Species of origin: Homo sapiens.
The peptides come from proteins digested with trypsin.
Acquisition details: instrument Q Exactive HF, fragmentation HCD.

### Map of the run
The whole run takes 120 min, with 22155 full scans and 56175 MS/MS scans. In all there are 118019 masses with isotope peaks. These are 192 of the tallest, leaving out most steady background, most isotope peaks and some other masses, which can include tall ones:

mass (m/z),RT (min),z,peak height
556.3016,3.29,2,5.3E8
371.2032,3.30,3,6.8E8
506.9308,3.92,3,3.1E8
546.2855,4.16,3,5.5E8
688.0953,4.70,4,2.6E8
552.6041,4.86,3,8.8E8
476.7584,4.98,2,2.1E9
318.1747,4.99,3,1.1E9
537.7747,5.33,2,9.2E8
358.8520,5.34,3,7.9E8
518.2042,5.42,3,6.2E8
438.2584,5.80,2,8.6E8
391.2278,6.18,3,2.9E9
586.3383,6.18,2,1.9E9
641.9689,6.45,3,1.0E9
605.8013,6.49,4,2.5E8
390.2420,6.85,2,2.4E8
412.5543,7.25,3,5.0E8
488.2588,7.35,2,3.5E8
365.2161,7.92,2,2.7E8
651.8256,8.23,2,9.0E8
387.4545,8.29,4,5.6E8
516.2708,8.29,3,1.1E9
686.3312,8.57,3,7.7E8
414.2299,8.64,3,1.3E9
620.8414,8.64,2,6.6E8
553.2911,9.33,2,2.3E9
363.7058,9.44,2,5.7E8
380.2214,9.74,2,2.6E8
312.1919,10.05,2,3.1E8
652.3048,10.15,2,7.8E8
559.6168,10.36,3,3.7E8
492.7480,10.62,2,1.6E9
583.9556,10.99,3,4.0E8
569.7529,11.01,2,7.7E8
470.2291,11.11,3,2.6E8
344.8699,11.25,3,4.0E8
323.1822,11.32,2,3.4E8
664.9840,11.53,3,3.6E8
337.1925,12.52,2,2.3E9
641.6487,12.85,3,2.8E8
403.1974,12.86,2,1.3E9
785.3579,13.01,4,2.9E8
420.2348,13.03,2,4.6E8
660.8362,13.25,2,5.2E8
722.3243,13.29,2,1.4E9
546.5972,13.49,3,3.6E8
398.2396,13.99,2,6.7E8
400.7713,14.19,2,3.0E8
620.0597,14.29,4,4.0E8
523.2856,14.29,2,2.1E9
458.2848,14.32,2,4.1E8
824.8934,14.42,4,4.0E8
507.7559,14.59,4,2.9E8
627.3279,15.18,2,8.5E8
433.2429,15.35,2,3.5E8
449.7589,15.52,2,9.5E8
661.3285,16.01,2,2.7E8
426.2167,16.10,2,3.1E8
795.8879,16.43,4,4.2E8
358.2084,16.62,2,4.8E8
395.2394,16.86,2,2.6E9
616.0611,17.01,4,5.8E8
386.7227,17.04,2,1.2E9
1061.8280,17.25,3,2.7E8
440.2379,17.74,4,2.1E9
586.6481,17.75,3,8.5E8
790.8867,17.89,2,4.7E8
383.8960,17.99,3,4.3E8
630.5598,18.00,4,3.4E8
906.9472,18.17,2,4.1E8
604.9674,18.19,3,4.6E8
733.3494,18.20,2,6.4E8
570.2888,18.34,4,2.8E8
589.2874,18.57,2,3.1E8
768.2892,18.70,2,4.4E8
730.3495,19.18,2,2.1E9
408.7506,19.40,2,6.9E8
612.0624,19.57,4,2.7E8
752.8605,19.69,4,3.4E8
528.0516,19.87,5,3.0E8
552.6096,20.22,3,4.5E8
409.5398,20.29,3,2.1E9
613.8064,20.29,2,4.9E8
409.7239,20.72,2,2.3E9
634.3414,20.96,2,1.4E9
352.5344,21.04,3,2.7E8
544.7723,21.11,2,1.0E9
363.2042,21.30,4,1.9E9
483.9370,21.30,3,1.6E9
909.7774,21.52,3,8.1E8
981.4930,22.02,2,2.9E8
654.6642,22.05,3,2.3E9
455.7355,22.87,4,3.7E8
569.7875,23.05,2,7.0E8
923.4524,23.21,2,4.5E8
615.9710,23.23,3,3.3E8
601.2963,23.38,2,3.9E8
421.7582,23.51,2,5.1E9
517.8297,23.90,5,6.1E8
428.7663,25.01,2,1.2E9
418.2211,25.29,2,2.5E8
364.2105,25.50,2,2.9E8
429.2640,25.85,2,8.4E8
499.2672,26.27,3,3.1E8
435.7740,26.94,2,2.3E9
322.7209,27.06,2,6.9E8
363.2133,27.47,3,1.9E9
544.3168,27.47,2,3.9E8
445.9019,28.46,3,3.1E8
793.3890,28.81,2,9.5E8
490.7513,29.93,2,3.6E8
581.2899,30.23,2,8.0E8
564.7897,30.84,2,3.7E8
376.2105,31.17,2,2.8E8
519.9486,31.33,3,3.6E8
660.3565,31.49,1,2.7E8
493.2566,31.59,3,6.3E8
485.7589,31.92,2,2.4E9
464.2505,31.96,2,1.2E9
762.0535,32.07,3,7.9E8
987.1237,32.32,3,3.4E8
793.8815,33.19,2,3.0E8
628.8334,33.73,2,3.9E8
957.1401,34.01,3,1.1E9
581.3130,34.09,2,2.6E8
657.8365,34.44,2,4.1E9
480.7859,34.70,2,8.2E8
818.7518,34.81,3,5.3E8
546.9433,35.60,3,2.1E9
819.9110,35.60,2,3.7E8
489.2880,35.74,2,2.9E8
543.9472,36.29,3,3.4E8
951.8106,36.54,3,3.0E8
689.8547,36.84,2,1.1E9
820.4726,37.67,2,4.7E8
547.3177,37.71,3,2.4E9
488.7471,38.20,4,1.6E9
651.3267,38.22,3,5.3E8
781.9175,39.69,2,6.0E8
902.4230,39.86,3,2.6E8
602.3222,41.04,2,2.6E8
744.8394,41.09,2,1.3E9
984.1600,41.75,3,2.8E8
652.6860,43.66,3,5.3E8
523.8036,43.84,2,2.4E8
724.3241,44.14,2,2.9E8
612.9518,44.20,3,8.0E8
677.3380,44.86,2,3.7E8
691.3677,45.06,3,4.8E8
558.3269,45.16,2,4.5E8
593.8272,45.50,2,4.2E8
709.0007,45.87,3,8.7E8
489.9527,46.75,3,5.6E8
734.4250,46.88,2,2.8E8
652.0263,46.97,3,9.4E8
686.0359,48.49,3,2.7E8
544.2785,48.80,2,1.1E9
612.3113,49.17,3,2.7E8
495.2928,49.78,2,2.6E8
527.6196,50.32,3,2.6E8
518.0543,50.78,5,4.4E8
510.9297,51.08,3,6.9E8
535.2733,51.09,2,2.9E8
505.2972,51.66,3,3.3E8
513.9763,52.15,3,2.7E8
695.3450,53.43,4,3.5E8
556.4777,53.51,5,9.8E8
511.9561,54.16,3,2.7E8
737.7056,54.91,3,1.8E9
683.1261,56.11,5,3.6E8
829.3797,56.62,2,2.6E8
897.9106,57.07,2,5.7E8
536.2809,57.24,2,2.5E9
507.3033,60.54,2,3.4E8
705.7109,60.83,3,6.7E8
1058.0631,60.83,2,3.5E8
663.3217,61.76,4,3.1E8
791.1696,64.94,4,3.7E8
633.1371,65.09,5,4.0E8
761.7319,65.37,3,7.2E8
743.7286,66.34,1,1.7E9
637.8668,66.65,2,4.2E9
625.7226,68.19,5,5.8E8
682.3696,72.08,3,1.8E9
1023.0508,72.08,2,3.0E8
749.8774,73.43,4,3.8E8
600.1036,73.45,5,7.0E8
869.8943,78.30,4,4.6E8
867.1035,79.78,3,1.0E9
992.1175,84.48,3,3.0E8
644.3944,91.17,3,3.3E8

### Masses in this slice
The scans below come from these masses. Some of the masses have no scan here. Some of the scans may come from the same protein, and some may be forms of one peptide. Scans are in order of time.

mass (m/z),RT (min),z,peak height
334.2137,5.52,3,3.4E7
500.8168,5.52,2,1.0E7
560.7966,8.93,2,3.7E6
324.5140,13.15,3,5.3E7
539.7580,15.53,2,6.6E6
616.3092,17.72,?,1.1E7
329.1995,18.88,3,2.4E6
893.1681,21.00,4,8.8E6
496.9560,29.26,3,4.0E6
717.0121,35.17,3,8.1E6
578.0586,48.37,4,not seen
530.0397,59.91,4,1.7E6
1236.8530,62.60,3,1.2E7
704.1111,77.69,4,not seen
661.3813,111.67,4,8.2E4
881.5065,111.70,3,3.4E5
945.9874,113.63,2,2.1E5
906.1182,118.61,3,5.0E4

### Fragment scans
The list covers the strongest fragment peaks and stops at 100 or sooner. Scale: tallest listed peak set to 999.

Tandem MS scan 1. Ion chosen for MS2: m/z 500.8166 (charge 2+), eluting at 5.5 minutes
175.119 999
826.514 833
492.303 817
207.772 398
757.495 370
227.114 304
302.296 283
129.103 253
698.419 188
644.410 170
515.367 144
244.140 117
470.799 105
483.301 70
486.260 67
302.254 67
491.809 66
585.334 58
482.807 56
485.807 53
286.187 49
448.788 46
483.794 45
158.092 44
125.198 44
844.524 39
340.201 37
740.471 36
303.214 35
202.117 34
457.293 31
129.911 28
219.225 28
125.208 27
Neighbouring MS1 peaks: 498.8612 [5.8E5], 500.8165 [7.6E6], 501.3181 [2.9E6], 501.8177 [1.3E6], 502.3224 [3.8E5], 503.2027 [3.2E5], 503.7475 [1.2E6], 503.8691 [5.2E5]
Top candidate: SRIEVLKR, probability 99%
Marked peaks:
y1-17: 158.092
y1: 175.119
b2-17: 227.114
b2: 244.140
y2-17: 286.187
y2: 303.214
b3-17: 340.201
y7-17^2: 448.788
parent-18^2: 491.809
parent-17^2: 492.303
y4: 515.367
b5: 585.334
y5: 644.410
b6: 698.419
y6-17: 740.471
y6: 757.495
b7: 826.514

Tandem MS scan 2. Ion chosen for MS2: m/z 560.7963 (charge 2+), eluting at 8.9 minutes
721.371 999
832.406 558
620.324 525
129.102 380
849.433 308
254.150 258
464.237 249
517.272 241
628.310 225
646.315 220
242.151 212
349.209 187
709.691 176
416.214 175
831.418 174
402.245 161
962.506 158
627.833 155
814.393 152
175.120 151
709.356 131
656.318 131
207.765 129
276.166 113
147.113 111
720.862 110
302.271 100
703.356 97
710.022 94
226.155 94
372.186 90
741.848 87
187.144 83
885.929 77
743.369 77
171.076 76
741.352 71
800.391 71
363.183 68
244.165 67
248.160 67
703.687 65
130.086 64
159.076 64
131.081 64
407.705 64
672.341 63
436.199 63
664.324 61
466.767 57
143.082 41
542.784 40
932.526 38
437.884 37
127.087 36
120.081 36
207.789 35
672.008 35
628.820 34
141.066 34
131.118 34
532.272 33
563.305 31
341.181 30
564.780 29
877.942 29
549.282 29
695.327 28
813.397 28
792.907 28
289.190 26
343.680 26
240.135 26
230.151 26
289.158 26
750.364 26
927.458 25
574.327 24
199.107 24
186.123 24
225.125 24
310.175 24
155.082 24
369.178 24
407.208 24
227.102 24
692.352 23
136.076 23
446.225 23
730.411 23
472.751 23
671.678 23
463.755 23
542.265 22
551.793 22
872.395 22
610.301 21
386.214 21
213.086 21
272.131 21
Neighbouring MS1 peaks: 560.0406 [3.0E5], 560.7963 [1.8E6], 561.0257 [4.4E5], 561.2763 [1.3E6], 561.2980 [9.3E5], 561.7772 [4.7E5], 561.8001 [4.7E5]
Top candidate: GTIQTGVDTTK, probability 99%
Marked peaks:
y1-18: 129.102
y1-17: 130.086
a2: 131.081
b2-18: 141.066
y1: 147.113
b2: 159.076
y2-18: 230.151
internal IQ: 242.151
a3: 244.165
y2: 248.160
b3-18: 254.150
y3: 349.209
y8-18^2: 416.214
y4-18: 446.225
y4: 464.237
y9-18^2: 472.751
parent-18^2: 551.793
y5: 563.305
y6: 620.324
y7-18: 703.356
y7: 721.371
y8-18: 831.418
y8-17: 832.406
y8: 849.433
y9: 962.506

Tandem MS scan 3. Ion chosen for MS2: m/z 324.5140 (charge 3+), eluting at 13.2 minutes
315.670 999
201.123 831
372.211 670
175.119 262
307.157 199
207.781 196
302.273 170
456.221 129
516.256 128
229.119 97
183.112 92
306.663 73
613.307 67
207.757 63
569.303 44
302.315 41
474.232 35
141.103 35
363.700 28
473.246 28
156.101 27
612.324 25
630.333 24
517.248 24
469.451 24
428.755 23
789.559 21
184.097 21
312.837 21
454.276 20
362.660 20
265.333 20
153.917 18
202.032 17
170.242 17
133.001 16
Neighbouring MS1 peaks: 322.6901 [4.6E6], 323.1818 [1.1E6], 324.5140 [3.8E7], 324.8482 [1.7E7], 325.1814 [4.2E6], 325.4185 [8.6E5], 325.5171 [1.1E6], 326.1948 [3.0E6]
Top candidate: DLLPSRDR, probability 99%
Marked peaks:
y1: 175.119
a2: 201.123
b2: 229.119
y5-18^2: 306.663
y5-17^2: 307.157
y5^2: 315.670
y6-17^2: 363.700
y6^2: 372.211
y7^2: 428.755
internal LPSR: 454.276
internal PSRD: 456.221
y4-17: 516.256
y5-18: 612.324
y5-17: 613.307
y5: 630.333

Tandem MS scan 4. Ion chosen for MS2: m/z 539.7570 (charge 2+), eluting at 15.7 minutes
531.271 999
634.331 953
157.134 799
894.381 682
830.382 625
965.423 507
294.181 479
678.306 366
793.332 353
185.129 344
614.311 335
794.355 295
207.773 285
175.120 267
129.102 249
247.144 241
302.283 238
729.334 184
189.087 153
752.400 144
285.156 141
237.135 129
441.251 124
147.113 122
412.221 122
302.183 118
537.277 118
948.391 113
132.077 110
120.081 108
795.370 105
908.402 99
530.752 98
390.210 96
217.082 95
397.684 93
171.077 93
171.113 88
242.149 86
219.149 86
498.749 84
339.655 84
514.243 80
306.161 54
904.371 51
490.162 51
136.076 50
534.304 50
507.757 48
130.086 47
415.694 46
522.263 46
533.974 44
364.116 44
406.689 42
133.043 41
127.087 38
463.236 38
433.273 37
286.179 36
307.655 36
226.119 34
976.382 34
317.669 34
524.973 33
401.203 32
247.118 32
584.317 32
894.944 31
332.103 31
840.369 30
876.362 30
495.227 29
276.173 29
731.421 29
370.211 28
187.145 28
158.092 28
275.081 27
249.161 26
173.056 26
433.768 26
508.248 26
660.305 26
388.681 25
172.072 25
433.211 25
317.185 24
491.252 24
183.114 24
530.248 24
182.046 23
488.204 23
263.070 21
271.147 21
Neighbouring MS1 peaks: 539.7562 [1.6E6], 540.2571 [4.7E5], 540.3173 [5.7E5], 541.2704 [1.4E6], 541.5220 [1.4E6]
Top candidate: ALTDM(+15.99)PQMR, probability 45%; or IGNC(+57.02)PFSQR, probability 10%; or something unlisted, probability 45%
Marked peaks for the first candidate:
a2: 157.134
y1-17: 158.092
y1: 175.120
b2: 185.129
b3: 286.179
y2: 306.161
y5-64^2: 307.655
y5^2: 339.655
internal TDM(+15.99): 364.116
b4: 401.203
y8-18^2: 495.227
parent-64^2: 507.757
y4-17: 514.243
parent-18^2: 530.752
y4: 531.271
y5-64: 614.311
y5: 678.306
y6-64: 729.334
y6: 793.332
y7-64: 830.382
y7-18: 876.362
y7: 894.381

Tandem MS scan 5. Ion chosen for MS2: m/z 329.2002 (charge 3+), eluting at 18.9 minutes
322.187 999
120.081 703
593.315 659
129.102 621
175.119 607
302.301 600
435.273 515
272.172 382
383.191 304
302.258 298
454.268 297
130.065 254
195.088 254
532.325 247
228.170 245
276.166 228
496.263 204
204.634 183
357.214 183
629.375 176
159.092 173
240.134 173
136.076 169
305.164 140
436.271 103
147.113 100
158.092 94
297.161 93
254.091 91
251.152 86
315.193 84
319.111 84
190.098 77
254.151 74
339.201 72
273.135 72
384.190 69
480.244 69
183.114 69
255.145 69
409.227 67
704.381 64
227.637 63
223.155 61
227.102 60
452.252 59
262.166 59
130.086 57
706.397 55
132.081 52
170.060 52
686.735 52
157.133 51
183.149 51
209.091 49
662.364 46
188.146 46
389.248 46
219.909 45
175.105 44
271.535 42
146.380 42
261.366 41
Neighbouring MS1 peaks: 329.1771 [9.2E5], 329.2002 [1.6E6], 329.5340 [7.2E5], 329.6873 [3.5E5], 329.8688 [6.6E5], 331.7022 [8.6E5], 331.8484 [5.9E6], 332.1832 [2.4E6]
Top candidate: VKEPPIFR, probability 99%
Marked peaks:
F immonium: 120.081
y1-17: 158.092
y1: 175.119
internal EP-18: 209.091
internal EP: 227.102
b4^2: 227.637
b2: 228.170
b5^2: 276.166
y2-17: 305.164
y5^2: 315.193
y2: 322.187
b3-18: 339.201
b3: 357.214
y3: 435.273
internal KEPP: 452.252
b4: 454.268
y4: 532.325
y5: 629.375

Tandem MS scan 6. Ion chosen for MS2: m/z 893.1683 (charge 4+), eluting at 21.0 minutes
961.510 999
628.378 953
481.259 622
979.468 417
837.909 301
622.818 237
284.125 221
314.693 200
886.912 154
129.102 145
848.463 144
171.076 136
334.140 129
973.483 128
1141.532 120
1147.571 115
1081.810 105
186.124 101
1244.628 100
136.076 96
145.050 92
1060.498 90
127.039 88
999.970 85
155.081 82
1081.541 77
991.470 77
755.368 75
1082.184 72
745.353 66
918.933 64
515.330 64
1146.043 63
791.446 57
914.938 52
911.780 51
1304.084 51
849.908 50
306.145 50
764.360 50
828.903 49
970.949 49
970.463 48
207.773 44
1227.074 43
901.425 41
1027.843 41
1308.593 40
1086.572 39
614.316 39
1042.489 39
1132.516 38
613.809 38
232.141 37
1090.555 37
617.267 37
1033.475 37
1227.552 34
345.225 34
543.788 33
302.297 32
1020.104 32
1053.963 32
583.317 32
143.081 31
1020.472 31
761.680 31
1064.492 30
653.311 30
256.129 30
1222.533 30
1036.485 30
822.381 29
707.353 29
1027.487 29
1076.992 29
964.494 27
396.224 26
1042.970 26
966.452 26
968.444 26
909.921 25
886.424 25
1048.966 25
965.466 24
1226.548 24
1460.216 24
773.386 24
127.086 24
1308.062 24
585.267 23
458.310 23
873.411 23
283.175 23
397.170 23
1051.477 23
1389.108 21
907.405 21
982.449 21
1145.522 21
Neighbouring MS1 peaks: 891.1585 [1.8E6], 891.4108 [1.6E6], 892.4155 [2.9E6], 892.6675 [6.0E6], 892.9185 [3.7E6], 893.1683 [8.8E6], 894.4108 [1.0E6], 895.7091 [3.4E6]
Top candidate: not identified

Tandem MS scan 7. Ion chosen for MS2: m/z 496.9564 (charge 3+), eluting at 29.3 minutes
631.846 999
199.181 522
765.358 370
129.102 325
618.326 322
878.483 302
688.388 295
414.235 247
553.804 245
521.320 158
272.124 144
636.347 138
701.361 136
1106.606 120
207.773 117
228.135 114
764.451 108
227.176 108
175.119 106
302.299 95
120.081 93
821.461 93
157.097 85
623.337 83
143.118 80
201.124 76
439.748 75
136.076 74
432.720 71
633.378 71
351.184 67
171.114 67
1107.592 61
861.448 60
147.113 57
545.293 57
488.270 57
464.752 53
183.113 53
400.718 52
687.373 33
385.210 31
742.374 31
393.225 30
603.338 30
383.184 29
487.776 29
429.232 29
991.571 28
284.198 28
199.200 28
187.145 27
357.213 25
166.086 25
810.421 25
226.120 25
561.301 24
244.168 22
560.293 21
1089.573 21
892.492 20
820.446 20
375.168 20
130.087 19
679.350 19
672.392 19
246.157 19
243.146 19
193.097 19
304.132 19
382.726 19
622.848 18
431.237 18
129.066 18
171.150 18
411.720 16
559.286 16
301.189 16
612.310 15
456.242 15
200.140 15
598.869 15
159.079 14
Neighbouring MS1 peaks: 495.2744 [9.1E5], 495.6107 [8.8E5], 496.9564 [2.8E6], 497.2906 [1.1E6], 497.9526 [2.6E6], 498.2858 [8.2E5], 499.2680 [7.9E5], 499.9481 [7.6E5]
Top candidate: IIGVDINKDKFAR, probability 99%
Marked peaks:
F immonium: 120.081
internal GV-28: 129.102
internal IG-28: 143.118
internal GV: 157.097
internal IG: 171.114
y1: 175.119
a2: 199.181
internal IN-28: 200.140
b2: 227.176
internal IN: 228.135
internal NK: 243.146
y2: 246.157
internal GVD: 272.124
b3: 284.198
y6^2: 382.726
internal IGVD: 385.210
y3: 393.225
y7-17^2: 431.237
y7^2: 439.748
y8-17^2: 487.776
y4: 521.320
y9-17^2: 545.293
y9^2: 553.804
y10^2: 603.338
y11-18^2: 622.848
y11-17^2: 623.337
y11^2: 631.846
y5: 636.347
y12^2: 688.388
y6: 764.451
y7-17: 861.448
y7: 878.483
y8: 991.571
y9-17: 1089.573
y9: 1106.606

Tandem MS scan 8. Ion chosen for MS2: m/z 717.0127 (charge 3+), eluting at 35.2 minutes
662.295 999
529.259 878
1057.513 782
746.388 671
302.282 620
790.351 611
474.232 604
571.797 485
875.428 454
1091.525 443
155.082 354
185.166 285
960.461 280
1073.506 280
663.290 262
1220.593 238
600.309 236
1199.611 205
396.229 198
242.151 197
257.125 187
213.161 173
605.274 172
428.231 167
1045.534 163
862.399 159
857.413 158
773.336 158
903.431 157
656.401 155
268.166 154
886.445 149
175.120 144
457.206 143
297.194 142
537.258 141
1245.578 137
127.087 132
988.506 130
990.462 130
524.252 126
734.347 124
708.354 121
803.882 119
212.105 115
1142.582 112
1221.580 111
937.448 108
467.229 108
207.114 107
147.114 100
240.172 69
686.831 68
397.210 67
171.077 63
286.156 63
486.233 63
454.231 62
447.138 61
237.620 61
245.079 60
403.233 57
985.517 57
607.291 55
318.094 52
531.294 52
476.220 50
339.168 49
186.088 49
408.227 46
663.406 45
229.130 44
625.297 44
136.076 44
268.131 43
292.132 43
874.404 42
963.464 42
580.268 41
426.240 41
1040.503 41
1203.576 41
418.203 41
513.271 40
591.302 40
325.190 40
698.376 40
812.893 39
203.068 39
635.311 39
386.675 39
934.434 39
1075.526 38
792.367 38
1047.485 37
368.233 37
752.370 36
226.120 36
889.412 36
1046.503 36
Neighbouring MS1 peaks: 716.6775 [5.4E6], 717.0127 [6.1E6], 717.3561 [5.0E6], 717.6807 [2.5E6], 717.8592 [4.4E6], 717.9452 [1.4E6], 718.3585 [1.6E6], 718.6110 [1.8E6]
Top candidate: unassigned
Some peaks fit a peptide that may have been co-isolated: AYGPGIEPTGNMVK, charge 2, m/z 717.36; its peaks: y1 147.114, y7 746.388, y8 875.428, y9 988.506, y10 1045.534, y11 1142.582, y12 1199.611

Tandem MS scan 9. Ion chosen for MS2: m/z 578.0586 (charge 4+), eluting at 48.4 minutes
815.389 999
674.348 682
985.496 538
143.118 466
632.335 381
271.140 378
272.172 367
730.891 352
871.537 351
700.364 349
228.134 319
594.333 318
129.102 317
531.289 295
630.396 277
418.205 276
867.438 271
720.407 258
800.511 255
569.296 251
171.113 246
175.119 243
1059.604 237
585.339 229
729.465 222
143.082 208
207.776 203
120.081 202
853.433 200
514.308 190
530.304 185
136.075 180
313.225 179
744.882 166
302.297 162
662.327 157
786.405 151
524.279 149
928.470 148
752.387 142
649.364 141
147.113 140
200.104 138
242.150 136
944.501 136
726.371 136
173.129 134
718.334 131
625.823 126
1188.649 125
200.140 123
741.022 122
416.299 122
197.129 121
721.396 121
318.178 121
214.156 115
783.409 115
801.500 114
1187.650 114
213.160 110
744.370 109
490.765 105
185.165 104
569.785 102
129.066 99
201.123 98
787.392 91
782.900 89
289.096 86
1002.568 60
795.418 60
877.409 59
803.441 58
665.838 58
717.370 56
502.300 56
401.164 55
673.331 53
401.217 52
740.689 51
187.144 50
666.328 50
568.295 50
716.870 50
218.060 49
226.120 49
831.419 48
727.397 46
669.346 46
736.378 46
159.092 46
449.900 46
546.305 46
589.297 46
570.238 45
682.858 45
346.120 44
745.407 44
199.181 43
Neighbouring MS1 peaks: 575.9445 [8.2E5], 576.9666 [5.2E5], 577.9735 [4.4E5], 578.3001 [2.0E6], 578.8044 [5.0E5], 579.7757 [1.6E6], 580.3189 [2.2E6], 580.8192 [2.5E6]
Top candidate: ISDAENKHILELSNLTIQDR, probability 90%
Marked peaks:
a2: 173.129
y1: 175.119
b2: 201.123
y3: 418.205
y4: 531.289
b11^2: 625.823
y5: 632.335
b13-18^2: 716.870
b13-17^2: 717.370
b14^2: 782.900
b14^2 iso1: 783.409
b8-18: 877.409

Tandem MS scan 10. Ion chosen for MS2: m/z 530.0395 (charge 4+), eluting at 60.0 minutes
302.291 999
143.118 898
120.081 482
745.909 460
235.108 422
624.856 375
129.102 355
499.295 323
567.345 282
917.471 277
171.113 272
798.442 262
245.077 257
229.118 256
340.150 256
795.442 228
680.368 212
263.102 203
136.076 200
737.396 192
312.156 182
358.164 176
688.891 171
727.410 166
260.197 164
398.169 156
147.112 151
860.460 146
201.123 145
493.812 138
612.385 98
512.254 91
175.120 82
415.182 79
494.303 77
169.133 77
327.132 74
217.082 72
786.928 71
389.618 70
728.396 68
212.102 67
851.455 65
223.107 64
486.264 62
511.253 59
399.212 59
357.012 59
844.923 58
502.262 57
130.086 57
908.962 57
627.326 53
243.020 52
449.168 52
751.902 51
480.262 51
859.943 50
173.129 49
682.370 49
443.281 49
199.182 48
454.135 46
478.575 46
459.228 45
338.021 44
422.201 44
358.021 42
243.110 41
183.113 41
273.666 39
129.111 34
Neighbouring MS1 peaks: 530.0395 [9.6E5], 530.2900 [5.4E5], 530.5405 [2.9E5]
Top candidate: GLIDEVNQDFTNRINKLK, probability 99%
Marked peaks:
F immonium: 120.081
y1-18: 129.102
y1-17: 130.086
a2: 143.118
y1: 147.112
b2: 171.113
internal ID-28: 201.123
internal DE-28: 217.082
internal ID: 229.118
internal DF-28: 235.108
internal NQ: 243.110
internal DE: 245.077
y2: 260.197
internal DF: 263.102
internal IDE-18: 340.150
internal IDE: 358.164
y7^2: 443.281
y8^2: 493.812
y9^2: 567.345
y10^2: 624.856
b6: 627.326
y11-17^2: 680.368
y11^2: 688.891
y12-17^2: 737.396
y12^2: 745.909
y13-17^2: 786.928
y13^2: 795.442
y14-17^2: 851.455
y15-17^2: 908.962
y15^2: 917.471

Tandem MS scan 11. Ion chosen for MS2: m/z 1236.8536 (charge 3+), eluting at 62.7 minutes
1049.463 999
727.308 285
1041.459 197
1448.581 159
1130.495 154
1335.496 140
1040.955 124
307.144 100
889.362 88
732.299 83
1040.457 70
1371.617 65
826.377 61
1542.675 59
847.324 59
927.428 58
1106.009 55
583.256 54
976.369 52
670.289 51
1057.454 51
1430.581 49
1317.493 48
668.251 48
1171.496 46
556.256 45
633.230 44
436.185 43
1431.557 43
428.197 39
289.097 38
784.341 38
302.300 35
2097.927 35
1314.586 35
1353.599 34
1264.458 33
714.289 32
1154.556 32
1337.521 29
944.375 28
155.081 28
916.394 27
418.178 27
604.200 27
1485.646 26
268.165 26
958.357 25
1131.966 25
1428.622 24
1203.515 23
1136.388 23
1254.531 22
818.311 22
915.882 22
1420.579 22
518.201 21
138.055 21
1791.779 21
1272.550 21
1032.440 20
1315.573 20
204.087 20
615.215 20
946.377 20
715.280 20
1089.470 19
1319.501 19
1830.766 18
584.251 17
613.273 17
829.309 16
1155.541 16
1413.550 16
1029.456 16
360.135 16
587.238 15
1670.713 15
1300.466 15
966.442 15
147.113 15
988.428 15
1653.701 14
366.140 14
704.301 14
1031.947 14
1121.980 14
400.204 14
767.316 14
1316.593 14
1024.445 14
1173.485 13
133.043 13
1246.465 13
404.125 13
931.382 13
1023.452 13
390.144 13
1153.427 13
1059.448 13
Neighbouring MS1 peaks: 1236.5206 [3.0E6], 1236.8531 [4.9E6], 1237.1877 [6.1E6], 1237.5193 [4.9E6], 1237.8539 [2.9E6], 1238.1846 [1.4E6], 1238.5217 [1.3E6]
Top candidate: not identified

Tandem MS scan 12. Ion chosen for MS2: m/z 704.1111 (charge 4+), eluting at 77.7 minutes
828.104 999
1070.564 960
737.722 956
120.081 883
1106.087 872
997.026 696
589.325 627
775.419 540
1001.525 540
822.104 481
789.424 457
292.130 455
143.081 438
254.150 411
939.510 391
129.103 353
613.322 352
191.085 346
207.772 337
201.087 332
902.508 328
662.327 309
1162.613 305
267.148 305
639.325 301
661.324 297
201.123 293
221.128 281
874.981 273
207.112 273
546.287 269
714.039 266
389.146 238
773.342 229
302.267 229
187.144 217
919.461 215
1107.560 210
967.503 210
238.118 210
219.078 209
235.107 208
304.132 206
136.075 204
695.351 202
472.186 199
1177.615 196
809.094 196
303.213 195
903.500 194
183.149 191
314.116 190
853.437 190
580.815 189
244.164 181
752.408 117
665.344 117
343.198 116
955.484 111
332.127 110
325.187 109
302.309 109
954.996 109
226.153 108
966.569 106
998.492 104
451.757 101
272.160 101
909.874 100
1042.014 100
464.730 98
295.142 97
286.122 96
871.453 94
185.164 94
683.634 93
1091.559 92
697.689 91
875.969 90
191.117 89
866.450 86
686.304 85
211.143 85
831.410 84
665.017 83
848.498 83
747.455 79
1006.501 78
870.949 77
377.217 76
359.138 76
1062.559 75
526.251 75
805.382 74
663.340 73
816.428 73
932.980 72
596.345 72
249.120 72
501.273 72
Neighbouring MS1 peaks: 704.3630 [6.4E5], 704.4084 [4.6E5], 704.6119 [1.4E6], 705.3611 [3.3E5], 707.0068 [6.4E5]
Top candidate: (+42.01)-ASMGTLAFDEYGRPFLIIKDQDRK, probability 99%
Marked peaks:
F immonium: 120.081
y1-18: 129.103
Y immonium: 136.075
internal SM-28: 191.085
b2: 201.087
internal SM: 219.078
internal GTL-18: 254.150
internal GTL: 272.160
y2: 303.213
a3: 304.132
b3-18: 314.116
b3: 332.127
internal GTLA: 343.198
b4: 389.146
y7^2: 451.757
b5-18: 472.186
y5: 661.324
y16^3: 665.017
y17^3: 714.039
y18^3: 737.722
y19^3: 775.419
y6: 789.424
y20^3: 809.094
y21^3: 828.104
y14^2: 874.981
y7: 902.508
y15^2: 939.510
y16^2: 997.026
y17^2: 1070.564
y18^2: 1106.087
y19^2: 1162.613

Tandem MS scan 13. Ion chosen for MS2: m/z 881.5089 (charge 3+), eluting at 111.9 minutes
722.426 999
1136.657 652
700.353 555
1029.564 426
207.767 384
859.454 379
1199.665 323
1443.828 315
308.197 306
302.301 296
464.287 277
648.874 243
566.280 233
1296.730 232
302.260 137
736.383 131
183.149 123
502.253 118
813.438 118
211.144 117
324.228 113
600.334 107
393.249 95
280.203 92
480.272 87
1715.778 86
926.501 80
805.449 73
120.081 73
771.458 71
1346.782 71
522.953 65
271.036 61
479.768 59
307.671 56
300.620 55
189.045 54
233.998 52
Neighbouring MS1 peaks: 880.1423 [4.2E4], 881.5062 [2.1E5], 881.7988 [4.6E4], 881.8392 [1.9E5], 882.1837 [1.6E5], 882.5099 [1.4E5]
Top candidate: AVPPEEIPPVVAPPIPLLLPTPEEK, probability 90%
Marked peaks:
internal IP-28: 183.149
internal IP: 211.144
internal IPP: 308.197
internal IPL: 324.228
internal PPVV: 393.249
internal PPVVA: 464.287
y4: 502.253
internal PPEEI: 566.280
y6: 700.353
y13^2: 722.426
b7: 736.383
y7: 813.438
y8: 926.501
b10: 1029.564
y10: 1136.657
b12: 1199.665
b13: 1296.730
y12: 1346.782
y13: 1443.828

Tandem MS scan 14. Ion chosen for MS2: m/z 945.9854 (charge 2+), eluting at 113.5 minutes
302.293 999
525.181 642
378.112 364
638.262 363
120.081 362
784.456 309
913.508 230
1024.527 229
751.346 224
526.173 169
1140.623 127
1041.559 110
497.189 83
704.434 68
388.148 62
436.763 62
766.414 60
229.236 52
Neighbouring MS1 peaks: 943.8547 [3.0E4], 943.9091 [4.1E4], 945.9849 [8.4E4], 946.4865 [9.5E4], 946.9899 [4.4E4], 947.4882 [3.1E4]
Top candidate: C(+39.99)YAFLLVQEPAQIVEK, probability 40%; or something unlisted, probability 60%
Marked peaks:
F immonium: 120.081
b3: 378.112
a4: 497.189
b4: 525.181
b5: 638.262
b6: 751.346
y7: 784.456
y8: 913.508
y9-17: 1024.527
y9: 1041.559
y10: 1140.623

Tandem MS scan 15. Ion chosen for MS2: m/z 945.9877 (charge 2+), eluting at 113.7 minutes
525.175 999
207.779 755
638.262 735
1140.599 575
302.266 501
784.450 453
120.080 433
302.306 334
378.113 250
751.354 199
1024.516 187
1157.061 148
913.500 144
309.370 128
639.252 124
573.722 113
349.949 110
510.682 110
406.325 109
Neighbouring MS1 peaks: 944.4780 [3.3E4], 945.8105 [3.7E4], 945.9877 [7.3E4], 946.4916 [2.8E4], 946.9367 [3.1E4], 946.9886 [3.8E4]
Top candidate: C(+39.99)YAFLLVQEPAQIVEK, probability 40%; or something unlisted, probability 60%
Marked peaks:
F immonium: 120.080
b3: 378.113
b4: 525.175
b5: 638.262
b6: 751.354
y7: 784.450
y8: 913.500
y9-17: 1024.516

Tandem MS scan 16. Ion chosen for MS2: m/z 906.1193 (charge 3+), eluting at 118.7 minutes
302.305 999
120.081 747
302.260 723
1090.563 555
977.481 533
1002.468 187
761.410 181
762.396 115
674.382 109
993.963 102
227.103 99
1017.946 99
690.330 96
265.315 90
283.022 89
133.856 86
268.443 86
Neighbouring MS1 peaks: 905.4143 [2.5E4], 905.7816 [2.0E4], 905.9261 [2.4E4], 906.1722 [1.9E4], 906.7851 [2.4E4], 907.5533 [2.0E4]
Top candidate: NYRILEGMGVTFHC(+57.02)KM(+15.99)SGYPLPK via the M+2 peak, probability 40%; or NYRILEGM(+15.99)GVTFHC(+57.02)KMSGYPLPK via the M+2 peak, probability 15%; or something unlisted, probability 45%
The site of the modification is ambiguous.
Marked peaks for the first candidate:
F immonium: 120.081
y6: 674.382
y7: 761.410
b8: 977.481

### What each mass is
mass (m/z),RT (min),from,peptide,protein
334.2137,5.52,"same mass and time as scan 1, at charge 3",SRIEVLKR,FGA
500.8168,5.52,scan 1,SRIEVLKR,FGA
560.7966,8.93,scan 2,GTIQTGVDTTK,PLIN4
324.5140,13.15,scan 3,DLLPSRDR,FGA
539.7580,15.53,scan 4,ALTDM(+15.99)PQMR (only a guess),"FGA, if the peptide is right"
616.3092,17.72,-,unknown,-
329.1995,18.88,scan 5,VKEPPIFR,TTN
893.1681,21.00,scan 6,unknown,-
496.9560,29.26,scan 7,IIGVDINKDKFAR,ADH5
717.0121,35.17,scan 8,unknown,-
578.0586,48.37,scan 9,ISDAENKHILELSNLTIQDR,TTN
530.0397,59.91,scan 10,GLIDEVNQDFTNRINKLK,FGA
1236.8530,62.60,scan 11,unknown,-
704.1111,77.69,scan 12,(+42.01)-ASMGTLAFDEYGRPFLIIKDQDRK,CCT5
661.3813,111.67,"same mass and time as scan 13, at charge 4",AVPPEEIPPVVAPPIPLLLPTPEEK,TTN
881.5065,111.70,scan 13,AVPPEEIPPVVAPPIPLLLPTPEEK,TTN
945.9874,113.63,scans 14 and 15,C(+39.99)YAFLLVQEPAQIVEK (only a guess),"TTN, if the peptide is right"
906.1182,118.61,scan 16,NYRILEGMGVTFHC(+57.02)KM(+15.99)SGYPLPK via the M+2 peak (only a guess),"TTN, if the peptide is right"

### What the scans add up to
- Scans 1, 3 and 10: 3 peptides of Fibrinogen alpha chain (FGA, P02671). These scans cover residues 72-89, 136-143 and 211-218 of its 866 residues. Scan 4 may belong here too.
- Scans 5, 9 and 13: 3 peptides of Titin (TTN, Q8WZ42). These scans cover residues 4526-4545, 8322-8329 and 9878-9902 of its 34350 residues. Scans 14, 15 and 16 may belong here too.